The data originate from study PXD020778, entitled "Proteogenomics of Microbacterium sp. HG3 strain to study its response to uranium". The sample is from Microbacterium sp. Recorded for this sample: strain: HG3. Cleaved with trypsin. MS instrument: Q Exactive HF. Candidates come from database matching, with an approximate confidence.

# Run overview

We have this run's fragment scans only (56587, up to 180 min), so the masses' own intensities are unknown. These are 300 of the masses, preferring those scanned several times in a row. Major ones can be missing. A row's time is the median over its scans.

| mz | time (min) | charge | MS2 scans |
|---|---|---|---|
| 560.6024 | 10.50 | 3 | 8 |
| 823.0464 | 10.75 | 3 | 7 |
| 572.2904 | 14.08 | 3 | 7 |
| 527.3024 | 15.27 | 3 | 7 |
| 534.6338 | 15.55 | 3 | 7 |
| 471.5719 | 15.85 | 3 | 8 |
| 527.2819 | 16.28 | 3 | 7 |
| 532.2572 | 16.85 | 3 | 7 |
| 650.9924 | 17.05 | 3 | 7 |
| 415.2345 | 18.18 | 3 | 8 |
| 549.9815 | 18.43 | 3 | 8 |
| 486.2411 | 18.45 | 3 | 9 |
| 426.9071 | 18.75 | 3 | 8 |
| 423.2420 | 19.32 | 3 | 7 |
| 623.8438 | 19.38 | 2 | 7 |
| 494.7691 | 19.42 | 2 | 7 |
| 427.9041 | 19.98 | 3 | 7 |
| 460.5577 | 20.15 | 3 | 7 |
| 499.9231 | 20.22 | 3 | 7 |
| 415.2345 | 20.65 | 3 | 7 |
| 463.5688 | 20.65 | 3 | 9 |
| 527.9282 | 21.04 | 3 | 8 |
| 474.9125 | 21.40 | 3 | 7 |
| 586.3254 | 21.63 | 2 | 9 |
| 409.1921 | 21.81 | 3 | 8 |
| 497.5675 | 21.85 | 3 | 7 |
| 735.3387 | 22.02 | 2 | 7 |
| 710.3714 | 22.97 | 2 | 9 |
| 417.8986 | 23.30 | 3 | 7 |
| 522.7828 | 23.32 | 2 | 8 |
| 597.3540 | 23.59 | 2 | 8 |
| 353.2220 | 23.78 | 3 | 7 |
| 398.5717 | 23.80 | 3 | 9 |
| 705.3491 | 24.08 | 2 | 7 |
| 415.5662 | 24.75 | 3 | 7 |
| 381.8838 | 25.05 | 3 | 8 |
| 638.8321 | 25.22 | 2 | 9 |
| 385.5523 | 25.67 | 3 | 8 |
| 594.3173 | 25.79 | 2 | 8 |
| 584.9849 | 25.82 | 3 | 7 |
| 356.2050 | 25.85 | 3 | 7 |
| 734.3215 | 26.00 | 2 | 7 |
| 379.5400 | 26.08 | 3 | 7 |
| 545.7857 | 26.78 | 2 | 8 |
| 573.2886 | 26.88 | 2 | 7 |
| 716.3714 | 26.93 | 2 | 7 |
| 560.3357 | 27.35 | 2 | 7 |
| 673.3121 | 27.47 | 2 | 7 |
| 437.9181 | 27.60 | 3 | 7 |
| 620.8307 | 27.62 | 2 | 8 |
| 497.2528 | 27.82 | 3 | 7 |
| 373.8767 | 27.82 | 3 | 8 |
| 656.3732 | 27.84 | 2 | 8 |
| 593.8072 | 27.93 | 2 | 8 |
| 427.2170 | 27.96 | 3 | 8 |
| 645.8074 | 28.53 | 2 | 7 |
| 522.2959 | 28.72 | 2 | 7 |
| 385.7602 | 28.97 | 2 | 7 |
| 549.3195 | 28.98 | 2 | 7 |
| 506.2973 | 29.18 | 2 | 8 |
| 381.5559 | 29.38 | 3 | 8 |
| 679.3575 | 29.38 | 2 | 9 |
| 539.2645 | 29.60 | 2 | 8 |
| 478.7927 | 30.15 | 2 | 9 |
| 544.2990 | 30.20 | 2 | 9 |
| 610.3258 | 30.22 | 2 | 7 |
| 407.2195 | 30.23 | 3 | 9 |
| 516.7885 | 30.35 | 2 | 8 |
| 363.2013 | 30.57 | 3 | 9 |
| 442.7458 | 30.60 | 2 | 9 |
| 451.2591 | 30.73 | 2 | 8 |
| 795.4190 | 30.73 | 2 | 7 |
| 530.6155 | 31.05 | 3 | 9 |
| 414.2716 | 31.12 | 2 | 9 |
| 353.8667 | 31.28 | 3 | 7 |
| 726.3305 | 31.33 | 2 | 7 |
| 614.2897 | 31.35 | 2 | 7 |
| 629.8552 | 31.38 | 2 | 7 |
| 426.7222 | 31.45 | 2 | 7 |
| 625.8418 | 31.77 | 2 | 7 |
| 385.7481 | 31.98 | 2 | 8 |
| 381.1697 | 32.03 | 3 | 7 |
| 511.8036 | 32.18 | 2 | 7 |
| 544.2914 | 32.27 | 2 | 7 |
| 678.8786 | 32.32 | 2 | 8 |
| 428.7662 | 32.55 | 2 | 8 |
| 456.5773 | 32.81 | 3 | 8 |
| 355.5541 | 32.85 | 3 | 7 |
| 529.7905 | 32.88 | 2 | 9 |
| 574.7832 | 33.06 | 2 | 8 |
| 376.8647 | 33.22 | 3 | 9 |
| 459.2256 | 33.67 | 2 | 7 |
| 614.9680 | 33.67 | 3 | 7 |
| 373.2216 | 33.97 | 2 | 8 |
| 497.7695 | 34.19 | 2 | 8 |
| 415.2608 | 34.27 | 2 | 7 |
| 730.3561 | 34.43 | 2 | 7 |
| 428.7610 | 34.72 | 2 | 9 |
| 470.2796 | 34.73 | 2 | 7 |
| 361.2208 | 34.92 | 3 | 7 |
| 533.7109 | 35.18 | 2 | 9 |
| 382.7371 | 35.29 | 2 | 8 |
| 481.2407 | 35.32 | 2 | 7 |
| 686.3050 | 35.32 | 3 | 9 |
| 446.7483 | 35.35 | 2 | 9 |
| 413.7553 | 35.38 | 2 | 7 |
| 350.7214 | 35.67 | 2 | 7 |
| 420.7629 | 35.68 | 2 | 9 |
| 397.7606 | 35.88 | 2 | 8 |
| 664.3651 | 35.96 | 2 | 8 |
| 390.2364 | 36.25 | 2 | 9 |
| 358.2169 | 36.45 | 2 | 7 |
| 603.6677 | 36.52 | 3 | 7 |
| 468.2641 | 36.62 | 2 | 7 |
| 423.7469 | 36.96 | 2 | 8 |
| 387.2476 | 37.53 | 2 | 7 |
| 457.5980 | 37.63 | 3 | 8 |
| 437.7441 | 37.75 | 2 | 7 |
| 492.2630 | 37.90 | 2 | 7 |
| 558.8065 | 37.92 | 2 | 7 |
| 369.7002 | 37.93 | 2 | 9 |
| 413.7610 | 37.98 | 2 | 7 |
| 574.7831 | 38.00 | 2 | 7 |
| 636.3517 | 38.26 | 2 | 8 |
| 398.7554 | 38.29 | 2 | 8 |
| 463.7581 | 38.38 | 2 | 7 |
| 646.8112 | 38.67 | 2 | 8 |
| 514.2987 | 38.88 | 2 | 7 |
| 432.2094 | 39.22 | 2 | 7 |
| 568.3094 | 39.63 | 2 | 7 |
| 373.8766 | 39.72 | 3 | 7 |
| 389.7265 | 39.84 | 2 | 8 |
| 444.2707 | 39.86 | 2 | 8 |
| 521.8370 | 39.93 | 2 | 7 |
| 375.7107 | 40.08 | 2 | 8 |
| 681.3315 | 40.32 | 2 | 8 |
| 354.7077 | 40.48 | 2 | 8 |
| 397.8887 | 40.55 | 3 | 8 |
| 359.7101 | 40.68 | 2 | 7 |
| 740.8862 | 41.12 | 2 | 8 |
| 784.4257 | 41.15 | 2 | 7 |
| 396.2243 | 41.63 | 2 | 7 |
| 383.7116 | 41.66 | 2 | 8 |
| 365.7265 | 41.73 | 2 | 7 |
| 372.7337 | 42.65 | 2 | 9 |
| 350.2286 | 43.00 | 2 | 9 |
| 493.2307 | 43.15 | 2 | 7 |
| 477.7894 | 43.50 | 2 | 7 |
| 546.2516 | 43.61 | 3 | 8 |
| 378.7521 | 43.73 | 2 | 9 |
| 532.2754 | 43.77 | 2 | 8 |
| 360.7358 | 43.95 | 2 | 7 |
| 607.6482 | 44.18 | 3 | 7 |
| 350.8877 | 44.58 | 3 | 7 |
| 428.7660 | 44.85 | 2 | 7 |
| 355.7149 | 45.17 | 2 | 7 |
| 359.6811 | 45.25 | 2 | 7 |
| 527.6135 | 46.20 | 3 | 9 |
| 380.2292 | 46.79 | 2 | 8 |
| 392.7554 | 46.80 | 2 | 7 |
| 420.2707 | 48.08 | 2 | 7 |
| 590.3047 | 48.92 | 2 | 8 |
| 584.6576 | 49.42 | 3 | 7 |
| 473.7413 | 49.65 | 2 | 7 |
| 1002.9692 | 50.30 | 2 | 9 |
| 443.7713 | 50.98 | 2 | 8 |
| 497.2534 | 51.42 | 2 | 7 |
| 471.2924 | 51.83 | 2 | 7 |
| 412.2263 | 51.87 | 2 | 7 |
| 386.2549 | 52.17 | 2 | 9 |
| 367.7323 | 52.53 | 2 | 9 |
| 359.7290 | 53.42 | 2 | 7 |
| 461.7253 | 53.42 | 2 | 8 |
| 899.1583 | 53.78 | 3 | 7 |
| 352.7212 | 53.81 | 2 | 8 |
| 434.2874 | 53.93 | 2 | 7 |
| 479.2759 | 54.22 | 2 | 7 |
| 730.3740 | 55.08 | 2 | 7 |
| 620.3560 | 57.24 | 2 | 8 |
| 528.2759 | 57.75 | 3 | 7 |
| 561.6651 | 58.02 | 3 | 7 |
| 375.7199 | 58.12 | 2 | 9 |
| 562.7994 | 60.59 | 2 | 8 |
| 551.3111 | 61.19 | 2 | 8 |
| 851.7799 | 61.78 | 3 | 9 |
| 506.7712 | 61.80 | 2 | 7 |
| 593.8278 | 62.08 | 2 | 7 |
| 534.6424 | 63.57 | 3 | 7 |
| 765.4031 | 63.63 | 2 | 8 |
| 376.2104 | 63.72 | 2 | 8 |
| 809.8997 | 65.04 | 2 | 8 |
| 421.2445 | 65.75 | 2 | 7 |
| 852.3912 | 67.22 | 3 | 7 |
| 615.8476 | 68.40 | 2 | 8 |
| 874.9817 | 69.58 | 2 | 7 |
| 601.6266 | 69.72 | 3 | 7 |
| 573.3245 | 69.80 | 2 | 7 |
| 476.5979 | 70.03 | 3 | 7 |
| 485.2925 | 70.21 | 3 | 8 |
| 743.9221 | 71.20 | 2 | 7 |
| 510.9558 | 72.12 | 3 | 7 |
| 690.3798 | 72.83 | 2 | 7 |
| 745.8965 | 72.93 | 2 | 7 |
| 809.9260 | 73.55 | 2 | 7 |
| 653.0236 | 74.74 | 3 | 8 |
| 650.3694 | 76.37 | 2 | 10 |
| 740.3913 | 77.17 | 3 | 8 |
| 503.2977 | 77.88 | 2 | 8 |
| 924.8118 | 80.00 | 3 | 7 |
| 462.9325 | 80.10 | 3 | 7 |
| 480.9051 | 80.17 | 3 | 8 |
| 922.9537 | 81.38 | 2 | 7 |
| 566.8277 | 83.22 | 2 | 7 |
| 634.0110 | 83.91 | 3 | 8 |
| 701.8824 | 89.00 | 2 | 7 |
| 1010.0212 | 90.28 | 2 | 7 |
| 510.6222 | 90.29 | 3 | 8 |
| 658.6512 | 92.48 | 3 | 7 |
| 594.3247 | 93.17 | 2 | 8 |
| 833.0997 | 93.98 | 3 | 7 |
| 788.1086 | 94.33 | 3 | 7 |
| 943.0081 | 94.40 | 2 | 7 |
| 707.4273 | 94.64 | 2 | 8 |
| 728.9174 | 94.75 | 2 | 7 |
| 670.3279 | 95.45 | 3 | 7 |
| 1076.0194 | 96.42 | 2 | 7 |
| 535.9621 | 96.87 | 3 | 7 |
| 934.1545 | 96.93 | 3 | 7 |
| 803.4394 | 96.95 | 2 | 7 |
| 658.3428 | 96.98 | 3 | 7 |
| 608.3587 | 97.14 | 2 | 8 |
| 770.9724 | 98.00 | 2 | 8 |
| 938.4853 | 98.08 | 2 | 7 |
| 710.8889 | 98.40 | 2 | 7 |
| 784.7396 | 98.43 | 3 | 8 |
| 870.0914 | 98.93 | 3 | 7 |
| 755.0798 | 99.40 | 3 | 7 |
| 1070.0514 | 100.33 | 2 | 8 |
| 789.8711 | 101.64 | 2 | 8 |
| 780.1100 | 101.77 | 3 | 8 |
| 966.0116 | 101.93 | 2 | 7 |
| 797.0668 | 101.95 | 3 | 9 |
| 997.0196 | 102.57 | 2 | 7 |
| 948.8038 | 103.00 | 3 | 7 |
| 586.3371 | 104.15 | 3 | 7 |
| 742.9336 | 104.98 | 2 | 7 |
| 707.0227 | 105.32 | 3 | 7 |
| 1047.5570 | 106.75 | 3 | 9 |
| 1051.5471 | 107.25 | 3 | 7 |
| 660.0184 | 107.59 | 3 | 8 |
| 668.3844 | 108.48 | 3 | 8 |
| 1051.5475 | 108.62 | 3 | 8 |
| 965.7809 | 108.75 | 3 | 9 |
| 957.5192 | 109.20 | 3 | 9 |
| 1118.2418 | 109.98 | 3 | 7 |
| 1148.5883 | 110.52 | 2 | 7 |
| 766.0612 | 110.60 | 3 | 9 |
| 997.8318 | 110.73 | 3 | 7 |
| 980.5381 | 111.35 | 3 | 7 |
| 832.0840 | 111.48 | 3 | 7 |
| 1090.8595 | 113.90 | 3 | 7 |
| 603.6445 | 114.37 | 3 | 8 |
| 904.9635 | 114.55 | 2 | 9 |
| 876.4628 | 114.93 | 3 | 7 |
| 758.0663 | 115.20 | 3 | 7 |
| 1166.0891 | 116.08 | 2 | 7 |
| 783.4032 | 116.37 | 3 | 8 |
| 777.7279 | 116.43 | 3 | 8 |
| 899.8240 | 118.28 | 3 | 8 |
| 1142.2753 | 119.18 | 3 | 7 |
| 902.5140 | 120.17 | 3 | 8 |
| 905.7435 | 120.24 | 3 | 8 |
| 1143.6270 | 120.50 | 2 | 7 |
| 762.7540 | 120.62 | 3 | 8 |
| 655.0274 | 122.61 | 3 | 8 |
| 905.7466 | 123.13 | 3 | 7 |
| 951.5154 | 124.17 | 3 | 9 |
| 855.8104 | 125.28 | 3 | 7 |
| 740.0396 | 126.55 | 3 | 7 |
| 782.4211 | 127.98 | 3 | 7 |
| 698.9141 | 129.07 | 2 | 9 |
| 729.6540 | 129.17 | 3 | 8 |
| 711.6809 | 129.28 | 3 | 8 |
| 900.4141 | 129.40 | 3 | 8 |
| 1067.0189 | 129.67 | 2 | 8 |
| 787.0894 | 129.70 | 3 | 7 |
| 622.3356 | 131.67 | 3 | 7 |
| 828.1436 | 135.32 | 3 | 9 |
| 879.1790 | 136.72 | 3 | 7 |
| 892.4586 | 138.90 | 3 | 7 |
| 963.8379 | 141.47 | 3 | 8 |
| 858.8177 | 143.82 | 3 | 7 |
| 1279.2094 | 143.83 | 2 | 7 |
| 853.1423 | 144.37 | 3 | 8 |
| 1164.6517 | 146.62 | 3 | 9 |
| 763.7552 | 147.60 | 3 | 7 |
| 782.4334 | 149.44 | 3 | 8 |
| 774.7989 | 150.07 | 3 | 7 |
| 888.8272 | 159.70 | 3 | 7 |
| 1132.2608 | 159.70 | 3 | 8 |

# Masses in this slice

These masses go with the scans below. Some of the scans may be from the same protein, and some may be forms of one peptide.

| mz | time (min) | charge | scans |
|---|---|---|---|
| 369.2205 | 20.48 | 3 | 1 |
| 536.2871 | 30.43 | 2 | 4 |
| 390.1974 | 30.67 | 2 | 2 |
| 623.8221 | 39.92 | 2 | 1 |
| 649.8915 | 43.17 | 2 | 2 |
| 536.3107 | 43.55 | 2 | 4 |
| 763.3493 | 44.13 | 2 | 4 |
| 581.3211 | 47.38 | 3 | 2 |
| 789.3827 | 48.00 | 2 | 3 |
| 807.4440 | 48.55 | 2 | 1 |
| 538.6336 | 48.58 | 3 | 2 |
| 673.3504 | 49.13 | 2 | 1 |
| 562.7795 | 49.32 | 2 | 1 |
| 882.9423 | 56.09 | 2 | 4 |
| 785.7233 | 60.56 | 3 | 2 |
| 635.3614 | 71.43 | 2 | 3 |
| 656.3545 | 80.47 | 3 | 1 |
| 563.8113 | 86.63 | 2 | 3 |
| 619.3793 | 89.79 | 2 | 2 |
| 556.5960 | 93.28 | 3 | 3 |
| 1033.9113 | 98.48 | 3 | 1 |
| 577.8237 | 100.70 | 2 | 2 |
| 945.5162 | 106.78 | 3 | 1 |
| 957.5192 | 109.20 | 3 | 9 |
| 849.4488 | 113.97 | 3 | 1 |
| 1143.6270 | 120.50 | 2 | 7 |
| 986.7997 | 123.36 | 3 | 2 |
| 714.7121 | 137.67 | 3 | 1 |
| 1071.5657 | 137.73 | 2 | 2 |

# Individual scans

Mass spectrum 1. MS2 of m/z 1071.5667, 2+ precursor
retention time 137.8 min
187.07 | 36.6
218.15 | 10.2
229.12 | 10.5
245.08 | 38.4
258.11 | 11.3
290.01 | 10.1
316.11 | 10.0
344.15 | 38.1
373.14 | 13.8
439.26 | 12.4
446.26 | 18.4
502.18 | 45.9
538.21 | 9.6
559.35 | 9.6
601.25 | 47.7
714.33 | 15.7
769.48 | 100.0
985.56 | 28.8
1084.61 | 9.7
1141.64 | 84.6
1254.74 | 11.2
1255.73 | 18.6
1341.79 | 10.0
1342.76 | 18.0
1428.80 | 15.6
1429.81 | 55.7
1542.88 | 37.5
Peak identities:
- 218.15: y2
- 446.26: y4
- 559.35: y5
- 769.48: y7
- 985.56: y9
- 1084.61: y10
- 1141.64: y11
- 1254.74: y12
- 1428.80: y14
- 187.07: b2
- 258.11: b3
- 373.14: b4
- 502.18: b5
- 601.25: b6
- 714.33: b7
- 229.12: EV internal
- 245.08: DE internal
- 316.11: ADE internal
- 344.15: DEV internal
Peptide: DAADEVLSSLGVTDPLLDLAK - confident

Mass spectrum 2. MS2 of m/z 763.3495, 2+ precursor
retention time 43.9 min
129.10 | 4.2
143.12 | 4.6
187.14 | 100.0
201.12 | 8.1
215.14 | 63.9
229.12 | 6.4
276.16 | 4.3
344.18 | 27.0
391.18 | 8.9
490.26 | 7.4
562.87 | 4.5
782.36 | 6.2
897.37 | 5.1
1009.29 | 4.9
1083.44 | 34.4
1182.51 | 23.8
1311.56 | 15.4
Peak identities:
- 276.16: y2
- 391.18: y3
- 490.26: y4
- 782.36: y6
- 897.37: y7
- 1083.44: y9
- 1182.51: y10
- 1311.56: y11
- 215.14: b2
- 344.18: b3
- 129.10: y1-H2O
- 187.14: a2
- 201.12: EV-CO internal
- 229.12: EV internal
Peptide: TLEVGEDYEVDEK - confident

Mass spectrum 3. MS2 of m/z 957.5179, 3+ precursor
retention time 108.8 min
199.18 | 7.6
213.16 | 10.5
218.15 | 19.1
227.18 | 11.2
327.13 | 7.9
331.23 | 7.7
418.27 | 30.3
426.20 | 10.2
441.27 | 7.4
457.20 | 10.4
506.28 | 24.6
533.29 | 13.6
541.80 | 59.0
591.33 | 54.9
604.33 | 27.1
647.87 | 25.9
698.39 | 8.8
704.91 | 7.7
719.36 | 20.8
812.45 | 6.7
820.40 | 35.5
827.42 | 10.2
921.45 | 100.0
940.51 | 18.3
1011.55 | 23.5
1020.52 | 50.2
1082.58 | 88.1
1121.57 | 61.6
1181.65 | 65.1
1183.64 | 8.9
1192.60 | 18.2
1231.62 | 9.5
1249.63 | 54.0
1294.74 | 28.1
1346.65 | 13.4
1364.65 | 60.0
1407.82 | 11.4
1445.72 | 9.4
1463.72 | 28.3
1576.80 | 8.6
Peak identities:
- 218.15: y2
- 331.23: y3
- 418.27: y4
- 533.29: y5
- 604.33: y6
- 719.36: y7
- 820.40: y8
- 921.45: y9
- 1020.52: y10
- 1121.57: y11
- 1192.60: y12
- 1249.63: y13
- 1364.65: y14
- 1463.72: y15
- 1576.80: y16
- 457.20: b5
- 698.39: b7
- 827.42: b8
- 940.51: b9
- 1011.55: b10
- 506.28: b10++
- 1082.58: b11
- 541.80: b11++
- 1181.65: b12
- 591.33: b12++
- 1294.74: b13
- 647.87: b13++
- 1407.82: b14
- 1231.62: y13-H2O
- 1346.65: y14-H2O
- 1445.72: y15-H2O
- 199.18: LL-CO internal
- 213.16: VL internal
- 227.18: LL internal
- 441.27: LLVD internal
Peptide: AAQGEKIELAAVLLVDGATVTTDADSLAK - confident

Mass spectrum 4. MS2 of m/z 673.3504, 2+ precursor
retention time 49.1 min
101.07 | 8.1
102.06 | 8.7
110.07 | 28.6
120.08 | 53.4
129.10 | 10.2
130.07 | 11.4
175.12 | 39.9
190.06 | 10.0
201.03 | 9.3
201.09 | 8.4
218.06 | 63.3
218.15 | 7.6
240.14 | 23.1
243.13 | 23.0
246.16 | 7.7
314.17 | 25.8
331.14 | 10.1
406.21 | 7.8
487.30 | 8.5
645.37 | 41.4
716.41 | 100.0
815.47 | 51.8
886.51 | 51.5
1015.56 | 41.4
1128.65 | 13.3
Peak identities:
- 175.12: y1
- 246.16: y2
- 487.30: y5
- 645.37: y7
- 716.41: y8
- 815.47: y9
- 886.51: y10
- 1015.56: y11
- 1128.65: y12
- 218.06: b2
- 331.14: b3
- 190.06: a2
- 201.09: EA internal
- 243.13: LE internal
- 314.17: LEA internal
- 102.06: Imm-E
Peptide: GC[Carbamidomethyl]LEAVASAGAIAR - confident

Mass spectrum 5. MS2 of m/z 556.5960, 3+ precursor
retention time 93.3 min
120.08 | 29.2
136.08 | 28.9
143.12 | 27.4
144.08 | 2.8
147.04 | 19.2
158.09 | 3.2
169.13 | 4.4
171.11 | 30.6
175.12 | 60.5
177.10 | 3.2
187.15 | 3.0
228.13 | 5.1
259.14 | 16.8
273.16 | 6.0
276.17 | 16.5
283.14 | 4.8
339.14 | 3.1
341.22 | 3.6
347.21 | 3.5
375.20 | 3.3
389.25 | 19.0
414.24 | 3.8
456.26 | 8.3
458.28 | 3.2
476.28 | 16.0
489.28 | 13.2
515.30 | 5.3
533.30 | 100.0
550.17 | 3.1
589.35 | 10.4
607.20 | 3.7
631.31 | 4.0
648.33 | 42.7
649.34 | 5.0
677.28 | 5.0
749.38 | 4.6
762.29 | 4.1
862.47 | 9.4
Peak identities: no ion series assigned
Peptide: no confident match

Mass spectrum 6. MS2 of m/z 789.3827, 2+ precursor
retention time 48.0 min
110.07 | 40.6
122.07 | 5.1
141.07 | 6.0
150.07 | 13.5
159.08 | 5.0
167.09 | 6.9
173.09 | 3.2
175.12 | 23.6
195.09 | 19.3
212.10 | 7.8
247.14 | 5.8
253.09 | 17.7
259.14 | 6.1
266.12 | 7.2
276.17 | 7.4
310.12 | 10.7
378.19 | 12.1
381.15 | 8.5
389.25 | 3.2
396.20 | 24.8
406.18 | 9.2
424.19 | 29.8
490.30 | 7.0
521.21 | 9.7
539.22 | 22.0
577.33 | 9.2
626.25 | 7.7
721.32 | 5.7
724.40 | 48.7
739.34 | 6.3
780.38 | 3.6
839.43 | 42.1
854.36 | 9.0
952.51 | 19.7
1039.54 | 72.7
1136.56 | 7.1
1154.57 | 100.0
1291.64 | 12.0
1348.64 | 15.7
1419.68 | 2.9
Peak identities:
- 175.12: y1
- 276.17: y2
- 389.25: y3
- 490.30: y4
- 577.33: y5
- 724.40: y6
- 839.43: y7
- 952.51: y8
- 1039.54: y9
- 1154.57: y10
- 1291.64: y11
- 1348.64: y12
- 1419.68: y13
- 159.08: b2
- 424.19: b5
- 539.22: b6
- 626.25: b7
- 739.34: b8
- 854.36: b9
- 259.14: y2-NH3
- 1136.56: y10-H2O
- 141.07: b2-H2O
- 212.10: b3-H2O
- 406.18: b5-H2O
- 521.21: b6-H2O
- 721.32: b8-H2O
- 396.20: a5
- 780.38: prec-H2O++
- 167.09: GH-CO internal
- 173.09: TA internal
- 195.09: GH internal
- 253.09: HD internal
- 266.12: AGH internal
- 310.12: GHD internal
- 381.15: AGHD internal
- 110.07: Imm-H
Peptide: GTAGHDSIDFSTLTR - confident

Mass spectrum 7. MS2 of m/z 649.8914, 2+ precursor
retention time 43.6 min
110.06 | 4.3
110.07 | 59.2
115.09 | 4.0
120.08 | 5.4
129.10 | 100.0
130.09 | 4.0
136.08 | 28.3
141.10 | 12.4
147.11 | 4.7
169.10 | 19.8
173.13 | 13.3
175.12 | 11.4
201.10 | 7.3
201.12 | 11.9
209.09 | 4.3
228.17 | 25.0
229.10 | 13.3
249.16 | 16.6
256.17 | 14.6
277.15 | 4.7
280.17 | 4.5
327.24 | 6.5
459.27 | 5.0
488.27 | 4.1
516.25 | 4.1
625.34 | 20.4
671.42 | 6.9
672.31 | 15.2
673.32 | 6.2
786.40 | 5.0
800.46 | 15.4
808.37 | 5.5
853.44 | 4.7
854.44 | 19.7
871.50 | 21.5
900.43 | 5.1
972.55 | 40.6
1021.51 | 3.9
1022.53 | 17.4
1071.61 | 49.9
Peak identities:
- 175.12: y1
- 459.27: y4
- 671.42: y6
- 800.46: y7
- 871.50: y8
- 972.55: y9
- 1071.61: y10
- 228.17: b2
- 327.24: b3
Peptide: VKVTAEVIGNLR - confident

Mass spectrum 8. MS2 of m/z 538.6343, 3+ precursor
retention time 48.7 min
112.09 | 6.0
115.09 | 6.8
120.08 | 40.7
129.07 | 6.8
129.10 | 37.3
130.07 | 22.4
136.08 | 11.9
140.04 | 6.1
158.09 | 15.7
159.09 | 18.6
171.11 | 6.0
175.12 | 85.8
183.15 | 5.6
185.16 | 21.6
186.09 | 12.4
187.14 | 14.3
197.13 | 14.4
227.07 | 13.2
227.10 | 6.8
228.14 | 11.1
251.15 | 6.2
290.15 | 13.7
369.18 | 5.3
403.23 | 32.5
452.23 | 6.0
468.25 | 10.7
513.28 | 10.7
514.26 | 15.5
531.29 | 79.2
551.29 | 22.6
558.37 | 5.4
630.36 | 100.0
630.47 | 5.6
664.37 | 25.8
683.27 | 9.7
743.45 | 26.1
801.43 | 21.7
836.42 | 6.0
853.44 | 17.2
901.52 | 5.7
Peak identities:
- 175.12: y1
- 290.15: y2
- 403.23: y3
- 531.29: y4
- 630.36: y5
- 743.45: y6
- 158.09: y1-NH3
- 513.28: y4-H2O
- 514.26: y4-NH3
- 369.18: b3-NH3
- 468.25: b4-NH3
- 853.44: b8-H2O
- 228.14: VQ internal
- 112.09: Imm-R-NH3
Peptide: QEKVEVGTIVQLDR - confident

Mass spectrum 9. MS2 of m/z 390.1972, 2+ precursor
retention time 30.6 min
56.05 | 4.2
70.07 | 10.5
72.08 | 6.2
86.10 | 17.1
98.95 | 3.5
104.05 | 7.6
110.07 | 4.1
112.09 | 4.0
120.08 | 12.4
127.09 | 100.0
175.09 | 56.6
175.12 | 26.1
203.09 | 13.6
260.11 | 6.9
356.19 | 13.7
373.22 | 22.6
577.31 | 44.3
Peak identities:
- 175.12: y1
- 373.22: y3
- 577.31: y5
- 203.09: b2
- 260.11: b3
- 356.19: y3-NH3
- 175.09: a2
- 70.07: Imm-P
- 104.05: Imm-M
- 112.09: Imm-R-NH3
- 120.08: Imm-F
Peptide: AMGFPTR - confident

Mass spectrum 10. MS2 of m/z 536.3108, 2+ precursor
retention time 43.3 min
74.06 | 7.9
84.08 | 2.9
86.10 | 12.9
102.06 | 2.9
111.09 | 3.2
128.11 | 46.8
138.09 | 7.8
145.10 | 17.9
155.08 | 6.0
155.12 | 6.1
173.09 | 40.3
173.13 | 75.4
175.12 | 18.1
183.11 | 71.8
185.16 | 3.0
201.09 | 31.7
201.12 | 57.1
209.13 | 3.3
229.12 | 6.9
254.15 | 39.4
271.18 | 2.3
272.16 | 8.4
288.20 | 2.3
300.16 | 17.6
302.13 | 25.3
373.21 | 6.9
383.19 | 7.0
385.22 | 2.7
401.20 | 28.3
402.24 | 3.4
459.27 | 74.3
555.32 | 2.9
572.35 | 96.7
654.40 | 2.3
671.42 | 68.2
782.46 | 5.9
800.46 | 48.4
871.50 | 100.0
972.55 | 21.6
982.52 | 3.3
Compared with scan 7, the neutral mass is about 227.16 Da lighter. Shared peaks include that scan's y1, y4, y6, y7, y8 and y9.
Peak identities:
- 175.12: y1
- 288.20: y2
- 402.24: y3
- 459.27: y4
- 572.35: y5
- 671.42: y6
- 800.46: y7
- 871.50: y8
- 972.55: y9
- 201.12: b2
- 272.16: b3
- 401.20: b4
- 271.18: y2-NH3
- 385.22: y3-NH3
- 555.32: y5-NH3
- 782.46: y7-H2O
- 183.11: b2-H2O
- 254.15: b3-H2O
- 383.19: b4-H2O
- 173.13: a2
- 373.21: a4
- 145.10: TA-CO internal
- 155.08: TA-H2O internal
- 173.09: TA internal
- 201.09: AE internal
- 229.12: EV internal
- 300.16: AEV internal
- 302.13: TAE internal
- 74.06: Imm-T
- 86.10: Imm-L/I
- 102.06: Imm-E
Peptide: VTAEVIGNLR - confident

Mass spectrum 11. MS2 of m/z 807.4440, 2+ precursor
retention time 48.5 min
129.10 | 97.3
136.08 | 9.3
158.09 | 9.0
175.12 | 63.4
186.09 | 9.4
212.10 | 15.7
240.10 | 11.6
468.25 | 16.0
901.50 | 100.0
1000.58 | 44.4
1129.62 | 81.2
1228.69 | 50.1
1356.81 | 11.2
Peak identities:
- 175.12: y1
- 901.50: y8
- 1000.58: y9
- 1129.62: y10
- 1228.69: y11
- 1356.81: y12
- 158.09: y1-NH3
- 240.10: b2-H2O
- 468.25: b4-NH3
Peptide: QEKVEVGTIVQLDR - probable

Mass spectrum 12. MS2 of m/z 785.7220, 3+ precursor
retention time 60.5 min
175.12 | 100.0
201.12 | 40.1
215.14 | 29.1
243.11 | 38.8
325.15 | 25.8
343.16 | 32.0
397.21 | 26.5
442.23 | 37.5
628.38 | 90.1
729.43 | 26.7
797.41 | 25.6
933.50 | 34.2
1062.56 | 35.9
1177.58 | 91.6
Peak identities:
- 175.12: y1
- 628.38: y6
- 729.43: y7
- 933.50: y9
- 1062.56: y10
- 1177.58: y11
- 343.16: b4-H2O
- 442.23: b5-H2O
- 201.12: TV internal
Peptide: TGTTVLGPAENHDEGFTPGSVLR - probable

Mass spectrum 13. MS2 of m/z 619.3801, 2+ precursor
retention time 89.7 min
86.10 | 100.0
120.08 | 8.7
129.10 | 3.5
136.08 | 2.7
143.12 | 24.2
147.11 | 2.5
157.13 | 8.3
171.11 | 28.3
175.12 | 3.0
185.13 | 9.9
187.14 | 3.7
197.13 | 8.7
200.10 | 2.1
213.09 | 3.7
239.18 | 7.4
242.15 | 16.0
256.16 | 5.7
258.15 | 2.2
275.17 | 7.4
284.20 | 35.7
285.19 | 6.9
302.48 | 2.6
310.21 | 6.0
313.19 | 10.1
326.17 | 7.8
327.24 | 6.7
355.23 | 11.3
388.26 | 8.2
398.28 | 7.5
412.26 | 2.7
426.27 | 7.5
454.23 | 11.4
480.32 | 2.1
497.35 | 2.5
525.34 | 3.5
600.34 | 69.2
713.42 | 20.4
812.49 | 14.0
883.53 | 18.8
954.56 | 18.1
Peak identities:
- 147.11: y1
- 275.17: y2
- 388.26: y3
- 600.34: y5
- 713.42: y6
- 812.49: y7
- 883.53: y8
- 954.56: y9
- 171.11: b2
- 284.20: b3
- 355.23: b4
- 426.27: b5
- 525.34: b6
- 129.10: y1-H2O
- 258.15: y2-NH3
- 143.12: a2
- 327.24: a4
- 398.28: a5
- 497.35: a6
- 157.13: LA-CO internal
- 185.13: LA internal
- 213.09: PD internal
- 242.15: LQ internal
- 256.16: LAA internal
- 310.21: VIP internal
- 326.17: IPD internal
- 454.23: PDLQ internal
- 86.10: Imm-L/I
Peptide: GLLAAVIPDLQK - confident

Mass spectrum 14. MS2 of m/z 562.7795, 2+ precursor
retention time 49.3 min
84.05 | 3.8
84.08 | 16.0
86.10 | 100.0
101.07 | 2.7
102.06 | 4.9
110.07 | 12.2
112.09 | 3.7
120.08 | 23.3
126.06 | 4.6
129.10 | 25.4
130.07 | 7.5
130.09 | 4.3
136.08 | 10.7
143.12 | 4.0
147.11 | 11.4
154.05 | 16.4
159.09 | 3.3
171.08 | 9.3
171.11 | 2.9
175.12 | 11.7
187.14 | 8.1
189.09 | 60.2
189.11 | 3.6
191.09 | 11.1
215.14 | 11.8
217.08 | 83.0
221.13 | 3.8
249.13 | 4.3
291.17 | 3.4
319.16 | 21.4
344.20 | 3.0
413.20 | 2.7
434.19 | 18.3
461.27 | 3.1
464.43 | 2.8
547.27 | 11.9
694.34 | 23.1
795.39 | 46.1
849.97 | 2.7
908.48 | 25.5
Peak identities:
- 147.11: y1
- 319.16: y3
- 434.19: y4
- 547.27: y5
- 694.34: y6
- 795.39: y7
- 908.48: y8
- 217.08: b2
- 129.10: y1-H2O
- 130.09: y1-NH3
- 413.20: b4-H2O
- 189.09: a2
- 187.14: IT-CO internal
- 215.14: IT internal
- 221.13: TF-CO internal
- 249.13: TF internal
- 84.05: Imm-E-H2O
- 84.08: Imm-K-NH3
- 86.10: Imm-L/I
- 102.06: Imm-E
- 120.08: Imm-F
Peptide: SEITFIDGDK - confident

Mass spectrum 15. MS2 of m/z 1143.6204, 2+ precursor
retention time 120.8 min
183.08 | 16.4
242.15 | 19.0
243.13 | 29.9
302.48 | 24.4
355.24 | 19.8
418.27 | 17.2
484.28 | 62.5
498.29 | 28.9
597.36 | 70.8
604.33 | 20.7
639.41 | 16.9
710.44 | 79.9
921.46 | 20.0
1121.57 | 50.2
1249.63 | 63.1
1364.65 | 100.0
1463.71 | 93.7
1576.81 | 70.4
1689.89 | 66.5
Against scan 3, this peptide measures about 584.31 Da lighter. Shared peaks include scan 3's y4, y6, y9, y11, y13, y14, y15 and y16. Shifted by that mass: scan 3's b12 to 597.36 (b6 here), b13 to 710.44 (b7 here).
Peak identities:
- 418.27: y4
- 604.33: y6
- 921.46: y9
- 1121.57: y11
- 1249.63: y13
- 1364.65: y14
- 1463.71: y15
- 1576.81: y16
- 1689.89: y17
- 243.13: b2
- 498.29: b5
- 597.36: b6
- 710.44: b7
- 242.15: AAV internal
- 355.24: LAAV internal
Peptide: IELAAVLLVDGATVTTDADSLAK - probable

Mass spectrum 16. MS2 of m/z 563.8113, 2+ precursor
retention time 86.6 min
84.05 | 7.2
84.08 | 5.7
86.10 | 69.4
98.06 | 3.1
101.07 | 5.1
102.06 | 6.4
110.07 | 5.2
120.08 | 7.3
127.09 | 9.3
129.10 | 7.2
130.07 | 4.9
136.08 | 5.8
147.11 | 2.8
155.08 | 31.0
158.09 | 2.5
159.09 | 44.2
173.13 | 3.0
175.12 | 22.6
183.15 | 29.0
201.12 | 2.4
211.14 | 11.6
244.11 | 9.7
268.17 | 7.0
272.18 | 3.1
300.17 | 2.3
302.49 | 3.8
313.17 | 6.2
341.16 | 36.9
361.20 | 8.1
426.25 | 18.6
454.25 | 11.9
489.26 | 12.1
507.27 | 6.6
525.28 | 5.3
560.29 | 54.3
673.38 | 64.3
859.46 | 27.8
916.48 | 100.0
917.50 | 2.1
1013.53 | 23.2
Peak identities:
- 175.12: y1
- 361.20: y2
- 489.26: y3
- 560.29: y4
- 673.38: y5
- 859.46: y6
- 916.48: y7
- 1013.53: y8
- 507.27: y8++
- 211.14: b2
- 268.17: b3
- 454.25: b4
- 158.09: y1-NH3
- 183.15: a2
- 426.25: a4
- 127.09: PG-CO internal
- 155.08: PG internal
- 244.11: GW internal
- 272.18: WL-CO internal
- 300.17: WL internal
- 341.16: PGW internal
- 525.28: PGWLA internal
- 84.05: Imm-Q-NH3
- 86.10: Imm-L/I
- 101.07: Imm-Q
- 159.09: Imm-W
Peptide: LPGWLAQWR - confident

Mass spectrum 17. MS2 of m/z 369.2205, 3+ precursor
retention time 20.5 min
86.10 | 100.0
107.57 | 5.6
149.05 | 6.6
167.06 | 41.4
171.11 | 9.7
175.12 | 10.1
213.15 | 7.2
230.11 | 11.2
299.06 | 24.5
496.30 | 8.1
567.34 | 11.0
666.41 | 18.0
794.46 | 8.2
Peak identities:
- 175.12: y1
- 496.30: y4
- 567.34: y5
- 666.41: y6
- 794.46: y7
- 171.11: VA internal
- 230.11: TQ internal
- 86.10: Imm-L/I
Peptide: IPTQVAHIAR - confident

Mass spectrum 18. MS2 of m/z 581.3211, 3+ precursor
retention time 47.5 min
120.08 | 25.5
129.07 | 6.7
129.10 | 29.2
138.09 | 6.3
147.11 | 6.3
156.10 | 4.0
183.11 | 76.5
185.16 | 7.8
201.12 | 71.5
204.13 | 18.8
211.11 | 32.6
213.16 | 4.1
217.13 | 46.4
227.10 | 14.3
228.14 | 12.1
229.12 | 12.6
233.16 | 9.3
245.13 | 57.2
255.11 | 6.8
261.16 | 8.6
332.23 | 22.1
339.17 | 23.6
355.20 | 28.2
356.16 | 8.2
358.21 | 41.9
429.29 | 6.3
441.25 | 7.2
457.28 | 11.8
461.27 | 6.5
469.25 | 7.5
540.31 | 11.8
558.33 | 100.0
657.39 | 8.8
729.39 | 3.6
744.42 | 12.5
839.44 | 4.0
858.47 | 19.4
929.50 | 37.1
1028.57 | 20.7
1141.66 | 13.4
Peak identities:
- 147.11: y1
- 204.13: y2
- 332.23: y3
- 461.27: y4
- 558.33: y5
- 657.39: y6
- 744.42: y7
- 858.47: y8
- 929.50: y9
- 1028.57: y10
- 1141.66: y11
- 229.12: b2
- 129.10: y1-H2O
- 540.31: y5-H2O
- 211.11: b2-H2O
- 339.17: b3-H2O
- 201.12: a2
- 185.16: LV-CO internal
- 213.16: LV internal
- 217.13: PF-CO internal
- 227.10: PE internal
- 228.14: VQ internal
- 233.16: FL-CO internal
- 245.13: PF internal
- 261.16: FL internal
- 355.20: PEK internal
- 358.21: PFL internal
- 457.28: PFLV internal
- 120.08: Imm-F
Peptide: EVQPFLVANSVPEKGK - confident

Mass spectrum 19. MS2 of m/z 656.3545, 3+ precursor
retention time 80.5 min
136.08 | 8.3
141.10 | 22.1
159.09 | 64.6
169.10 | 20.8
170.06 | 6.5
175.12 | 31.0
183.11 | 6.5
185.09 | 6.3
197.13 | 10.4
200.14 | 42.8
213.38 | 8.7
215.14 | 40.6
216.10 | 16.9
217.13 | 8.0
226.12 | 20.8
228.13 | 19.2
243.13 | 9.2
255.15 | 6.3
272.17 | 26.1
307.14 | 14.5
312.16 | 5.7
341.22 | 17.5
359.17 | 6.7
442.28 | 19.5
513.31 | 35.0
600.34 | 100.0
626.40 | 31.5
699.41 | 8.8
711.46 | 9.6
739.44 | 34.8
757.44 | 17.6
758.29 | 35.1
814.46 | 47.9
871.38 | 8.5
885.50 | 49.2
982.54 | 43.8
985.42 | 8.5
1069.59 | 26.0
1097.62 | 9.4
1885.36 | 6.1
Peak identities:
- 175.12: y1
- 600.34: y5
- 699.41: y6
- 885.50: y7
- 228.13: b2
- 341.22: b3
- 200.14: a2
- 159.09: Imm-W
Peptide: NLLANAAQSQAWVPSIQR - probable

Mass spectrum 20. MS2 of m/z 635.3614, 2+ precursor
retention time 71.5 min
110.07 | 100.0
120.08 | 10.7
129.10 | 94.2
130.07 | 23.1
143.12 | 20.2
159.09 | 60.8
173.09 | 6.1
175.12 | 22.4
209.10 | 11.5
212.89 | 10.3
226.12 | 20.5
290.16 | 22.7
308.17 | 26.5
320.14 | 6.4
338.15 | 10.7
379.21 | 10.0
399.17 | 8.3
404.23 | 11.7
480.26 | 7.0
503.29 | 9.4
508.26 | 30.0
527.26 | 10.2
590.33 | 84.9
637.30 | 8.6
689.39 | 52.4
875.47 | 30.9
Peak identities: no ion series assigned
Peptide: none found

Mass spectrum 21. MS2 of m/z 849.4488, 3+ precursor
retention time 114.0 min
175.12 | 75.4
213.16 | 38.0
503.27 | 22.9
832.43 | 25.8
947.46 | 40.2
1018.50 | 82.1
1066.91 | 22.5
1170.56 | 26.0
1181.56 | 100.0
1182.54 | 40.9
Peak identities:
- 175.12: y1
- 503.27: y4
- 832.43: y7
- 947.46: y8
- 1018.50: y9
- 1181.56: y10
- 213.16: b2
Peptide: VLLDQGVVSGIGNIYADESLWAAR - probable

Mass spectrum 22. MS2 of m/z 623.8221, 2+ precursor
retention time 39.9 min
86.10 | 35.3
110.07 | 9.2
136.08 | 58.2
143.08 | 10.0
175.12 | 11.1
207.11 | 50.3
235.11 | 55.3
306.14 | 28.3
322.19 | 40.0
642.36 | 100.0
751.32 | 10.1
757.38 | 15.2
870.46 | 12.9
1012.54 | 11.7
Peak identities:
- 175.12: y1
- 642.36: y6
- 757.38: y7
- 870.46: y8
- 1012.54: y10
- 235.11: b2
- 306.14: b3
- 207.11: a2
- 143.08: AA internal
- 86.10: Imm-L/I
- 136.08: Imm-Y
Peptide: YAAAIDPEVAAR - probable

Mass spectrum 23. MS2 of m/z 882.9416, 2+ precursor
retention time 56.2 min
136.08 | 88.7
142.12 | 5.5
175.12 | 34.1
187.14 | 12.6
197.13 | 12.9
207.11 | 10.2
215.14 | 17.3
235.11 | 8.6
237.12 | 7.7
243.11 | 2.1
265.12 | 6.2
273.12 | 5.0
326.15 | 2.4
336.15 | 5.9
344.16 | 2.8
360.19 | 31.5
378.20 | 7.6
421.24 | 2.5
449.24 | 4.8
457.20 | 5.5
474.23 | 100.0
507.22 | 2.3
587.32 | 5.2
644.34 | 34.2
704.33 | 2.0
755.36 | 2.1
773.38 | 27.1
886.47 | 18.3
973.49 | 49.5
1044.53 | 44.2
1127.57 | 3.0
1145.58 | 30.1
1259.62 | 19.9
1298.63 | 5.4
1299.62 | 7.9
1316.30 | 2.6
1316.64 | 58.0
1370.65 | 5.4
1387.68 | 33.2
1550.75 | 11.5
Peak identities:
- 175.12: y1
- 474.23: y4
- 587.32: y5
- 644.34: y6
- 773.38: y7
- 886.47: y8
- 973.49: y9
- 1044.53: y10
- 1145.58: y11
- 1259.62: y12
- 1316.64: y13
- 1387.68: y14
- 1550.75: y15
- 215.14: b2
- 378.20: b3
- 449.24: b4
- 273.12: y2-NH3
- 457.20: y4-NH3
- 755.36: y7-H2O
- 1127.57: y11-H2O
- 1298.63: y13-H2O
- 1299.62: y13-NH3
- 1370.65: y14-NH3
- 197.13: b2-H2O
- 360.19: b3-H2O
- 704.33: b7-NH3
- 187.14: a2
- 421.24: a4
- 207.11: YA-CO internal
- 235.11: YA internal
- 237.12: TY-CO internal
- 243.11: AGN internal
- 265.12: TY internal
- 336.15: TYA internal
- 344.16: AGNT internal
- 136.08: Imm-Y
Peptide: LTYAGNTASLEGLPSDR - confident

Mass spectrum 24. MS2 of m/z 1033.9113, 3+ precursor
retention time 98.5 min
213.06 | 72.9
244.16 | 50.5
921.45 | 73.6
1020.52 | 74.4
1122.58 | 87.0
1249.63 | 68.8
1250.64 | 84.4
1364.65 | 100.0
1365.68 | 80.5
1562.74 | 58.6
Peak identities:
- 921.45: y9
- 1020.52: y10
- 1249.63: y13
- 1364.65: y14
- 1250.64: y13 iso1
Peptide: VKAAQGEKIELAAVLLVDGATVTTDADSLAK as its M+2 isotope - possible

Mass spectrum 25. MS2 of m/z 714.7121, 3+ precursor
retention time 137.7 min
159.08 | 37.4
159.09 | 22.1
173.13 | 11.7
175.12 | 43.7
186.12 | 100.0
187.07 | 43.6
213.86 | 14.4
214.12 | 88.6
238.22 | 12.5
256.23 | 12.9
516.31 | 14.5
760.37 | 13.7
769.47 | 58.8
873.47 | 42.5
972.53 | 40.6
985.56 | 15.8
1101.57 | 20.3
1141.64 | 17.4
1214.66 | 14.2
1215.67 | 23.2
Same neutral mass as scan 1, in a different charge state and at about the same time. Shared peaks include that scan's b2, y7, y9 and y11.
Peak identities:
- 769.47: y7
- 985.56: y9
- 1141.64: y11
- 187.07: b2
- 159.08: a2
Peptide: DAADEVLSSLGVTDPLLDLAK - possible

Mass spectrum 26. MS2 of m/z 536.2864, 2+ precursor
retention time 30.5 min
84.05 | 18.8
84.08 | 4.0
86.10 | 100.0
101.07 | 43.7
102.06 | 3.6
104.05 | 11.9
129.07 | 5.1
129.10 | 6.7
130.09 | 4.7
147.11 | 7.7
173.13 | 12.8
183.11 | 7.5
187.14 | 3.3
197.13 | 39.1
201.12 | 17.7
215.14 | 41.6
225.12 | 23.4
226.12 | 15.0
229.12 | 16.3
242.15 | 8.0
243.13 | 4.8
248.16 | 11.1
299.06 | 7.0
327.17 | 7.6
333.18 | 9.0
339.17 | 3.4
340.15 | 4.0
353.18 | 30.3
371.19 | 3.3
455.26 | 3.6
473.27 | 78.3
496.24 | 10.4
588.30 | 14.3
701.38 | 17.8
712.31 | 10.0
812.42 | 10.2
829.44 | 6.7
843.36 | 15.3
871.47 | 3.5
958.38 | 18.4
Peak identities:
- 147.11: y1
- 248.16: y2
- 473.27: y4
- 588.30: y5
- 701.38: y6
- 829.44: y7
- 243.13: b2
- 371.19: b3
- 129.10: y1-H2O
- 130.09: y1-NH3
- 455.26: y4-H2O
- 812.42: y7-NH3
- 225.12: b2-H2O
- 353.18: b3-H2O
- 102.06: a1
- 215.14: a2
- 226.12: PQ internal
- 242.15: LQ internal
- 327.17: PQT internal
- 84.05: Imm-E-H2O
- 84.08: Imm-K-NH3
- 86.10: Imm-L/I
- 101.07: Imm-Q
Peptide: ELQLDPQTK - confident
Further peaks fit a co-eluting peptide: IDMSEYGEK [z=2] - b2 229.12, y3 333.18, y4 496.24, y6 712.31, y7 843.36, y8 958.38

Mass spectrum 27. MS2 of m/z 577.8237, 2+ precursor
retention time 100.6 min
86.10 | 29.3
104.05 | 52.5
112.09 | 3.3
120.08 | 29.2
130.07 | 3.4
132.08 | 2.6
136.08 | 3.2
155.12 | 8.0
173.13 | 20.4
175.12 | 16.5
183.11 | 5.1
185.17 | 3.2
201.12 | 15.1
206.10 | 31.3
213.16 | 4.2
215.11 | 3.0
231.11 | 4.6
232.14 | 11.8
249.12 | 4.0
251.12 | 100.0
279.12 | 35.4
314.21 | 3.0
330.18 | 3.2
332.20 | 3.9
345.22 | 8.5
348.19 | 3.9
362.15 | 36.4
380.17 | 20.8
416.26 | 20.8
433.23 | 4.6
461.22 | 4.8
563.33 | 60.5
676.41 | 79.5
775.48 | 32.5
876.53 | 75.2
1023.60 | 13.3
Peak identities:
- 175.12: y1
- 232.14: y2
- 345.22: y3
- 416.26: y4
- 563.33: y5
- 676.41: y6
- 775.48: y7
- 876.53: y8
- 1023.60: y9
- 279.12: b2
- 380.17: b3
- 215.11: y2-NH3
- 362.15: b3-H2O
- 461.22: b4-H2O
- 251.12: a2
- 173.13: TV-CO internal
- 183.11: TV-H2O internal
- 201.12: TV internal
- 231.11: FT-H2O internal
- 249.12: FT internal
- 314.21: TVL internal
- 330.18: FTV-H2O internal
- 332.20: LFA internal
- 348.19: FTV internal
- 86.10: Imm-L/I
- 104.05: Imm-M
- 112.09: Imm-R-NH3
- 120.08: Imm-F
Peptide: MFTVLFAIGR - confident

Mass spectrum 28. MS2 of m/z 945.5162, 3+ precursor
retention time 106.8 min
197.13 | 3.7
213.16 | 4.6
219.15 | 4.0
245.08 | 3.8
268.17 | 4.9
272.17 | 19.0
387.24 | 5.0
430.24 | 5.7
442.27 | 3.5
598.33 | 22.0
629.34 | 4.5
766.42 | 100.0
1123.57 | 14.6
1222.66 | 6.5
Peak identities:
- 430.24: y4
- 598.33: y6
- 766.42: y8
- 1123.57: y11
- 197.13: PV internal
- 213.16: VL internal
- 245.08: DE internal
- 268.17: APV internal
Peptide: IAPVLSGITGTTSPGLFVDELPAPAPSAR - possible

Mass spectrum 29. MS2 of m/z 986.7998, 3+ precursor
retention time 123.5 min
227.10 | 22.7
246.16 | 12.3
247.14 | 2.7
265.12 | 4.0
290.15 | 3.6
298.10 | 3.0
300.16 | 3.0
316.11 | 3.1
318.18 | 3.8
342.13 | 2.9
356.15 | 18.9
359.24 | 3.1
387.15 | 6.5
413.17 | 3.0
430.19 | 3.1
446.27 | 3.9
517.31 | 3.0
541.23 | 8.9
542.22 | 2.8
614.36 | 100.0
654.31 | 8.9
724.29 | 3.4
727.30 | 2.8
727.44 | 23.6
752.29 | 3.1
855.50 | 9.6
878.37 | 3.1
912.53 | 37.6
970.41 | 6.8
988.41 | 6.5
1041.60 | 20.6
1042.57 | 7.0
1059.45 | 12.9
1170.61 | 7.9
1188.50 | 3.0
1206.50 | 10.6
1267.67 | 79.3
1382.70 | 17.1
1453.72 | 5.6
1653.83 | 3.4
Peak identities:
- 246.16: y2
- 359.24: y3
- 446.27: y4
- 517.31: y5
- 614.36: y6
- 727.44: y7
- 855.50: y8
- 912.53: y9
- 1170.61: y11
- 1267.67: y12
- 1382.70: y13
- 1453.72: y14
- 1653.83: y16
- 265.12: b2
- 988.41: b9
- 1059.45: b10
- 1206.50: b11
- 752.29: b7-H2O
- 970.41: b9-H2O
- 1188.50: b11-H2O
- 227.10: PE internal
- 247.14: FV internal
- 290.15: FAA internal
- 298.10: EAD-H2O internal
- 300.16: VAE internal
- 316.11: EAD internal
- 318.18: AFV internal
- 342.13: DPE internal
- 356.15: PEE internal
- 387.15: AEAD internal
- 413.17: EADP internal
- 541.23: PEEGQ internal
- 654.31: PEEGQL internal
Peptide: YTADDGFFAAFVAEADPEEGQLPASLAR - confident

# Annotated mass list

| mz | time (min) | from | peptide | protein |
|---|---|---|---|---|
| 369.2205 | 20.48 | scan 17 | IPTQVAHIAR | mutM |
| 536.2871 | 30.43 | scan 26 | ELQLDPQTK | Citrate synthase (A0AAJ5V9N1) |
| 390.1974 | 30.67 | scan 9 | AMGFPTR | Citrate synthase (A0AAJ5V9N1) |
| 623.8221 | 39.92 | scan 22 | YAAAIDPEVAAR | - |
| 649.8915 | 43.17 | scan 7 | VKVTAEVIGNLR | rplU |
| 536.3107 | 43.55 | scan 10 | VTAEVIGNLR | rplU |
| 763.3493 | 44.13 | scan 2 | TLEVGEDYEVDEK | - |
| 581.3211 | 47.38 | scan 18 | EVQPFLVANSVPEKGK | - |
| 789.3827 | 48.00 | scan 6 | GTAGHDSIDFSTLTR | Citrate synthase (A0AAJ5V9N1) |
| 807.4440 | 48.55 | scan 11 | QEKVEVGTIVQLDR | rplU |
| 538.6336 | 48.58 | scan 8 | QEKVEVGTIVQLDR | rplU |
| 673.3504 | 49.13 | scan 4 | GC[Carbamidomethyl]LEAVASAGAIAR | ROK family protein (A0AAD3ZX84) |
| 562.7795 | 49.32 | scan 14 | SEITFIDGDK | Citrate synthase (A0AAJ5V9N1) |
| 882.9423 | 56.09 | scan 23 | LTYAGNTASLEGLPSDR | - |
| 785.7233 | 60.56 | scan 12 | TGTTVLGPAENHDEGFTPGSVLR | - |
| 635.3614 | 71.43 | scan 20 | not assigned | - |
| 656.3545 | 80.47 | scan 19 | NLLANAAQSQAWVPSIQR | - |
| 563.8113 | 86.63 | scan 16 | LPGWLAQWR | Citrate synthase (A0AAJ5V9N1) |
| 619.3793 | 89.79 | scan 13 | GLLAAVIPDLQK | - |
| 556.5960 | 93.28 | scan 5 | not assigned | - |
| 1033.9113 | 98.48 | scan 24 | VKAAQGEKIELAAVLLVDGATVTTDADSLAK as its M+2 isotope (uncertain) | rplU, if the peptide is right |
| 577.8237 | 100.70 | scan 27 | MFTVLFAIGR | Citrate synthase (A0AAJ5V9N1) |
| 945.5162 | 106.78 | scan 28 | IAPVLSGITGTTSPGLFVDELPAPAPSAR (uncertain) | - |
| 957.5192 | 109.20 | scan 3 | AAQGEKIELAAVLLVDGATVTTDADSLAK | rplU |
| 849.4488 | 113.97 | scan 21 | VLLDQGVVSGIGNIYADESLWAAR | mutM |
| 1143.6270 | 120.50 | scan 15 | IELAAVLLVDGATVTTDADSLAK | rplU |
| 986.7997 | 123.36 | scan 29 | YTADDGFFAAFVAEADPEEGQLPASLAR | - |
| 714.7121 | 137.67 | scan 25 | DAADEVLSSLGVTDPLLDLAK (uncertain) | Citrate synthase (A0AAJ5V9N1), if the peptide is right |
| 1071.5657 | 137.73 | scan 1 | DAADEVLSSLGVTDPLLDLAK | Citrate synthase (A0AAJ5V9N1) |

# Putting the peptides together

- Scans 1, 6, 9, 14, 16, 26 and 27: 7 peptides of Citrate synthase (PWF71_11025, A0AAJ5V9N1, Microbacterium maritypicum). These scans cover residues 25-39, 58-67, 325-345 and 376-410 of its 429 residues. Scan 25 may belong here too.
- Scans 3, 7, 8, 10, 11 and 15: 5 peptides of 50S ribosomal protein L21 (rplU, A0ACD4BAA8, Microbacterium maritypicum). These scans cover residues 12-25 and 28-68 of its 102 residues. Scan 24 may belong here too.
- Scans 17 and 21: 2 peptides of Bifunctional DNA-formamidopyrimidine glycosylase/DNA-(Apurinic or apyrimidinic site) lyase (mutM, A0ACD4B1P3, Microbacterium maritypicum). These scans cover residues 137-146 and 172-195 of its 288 residues.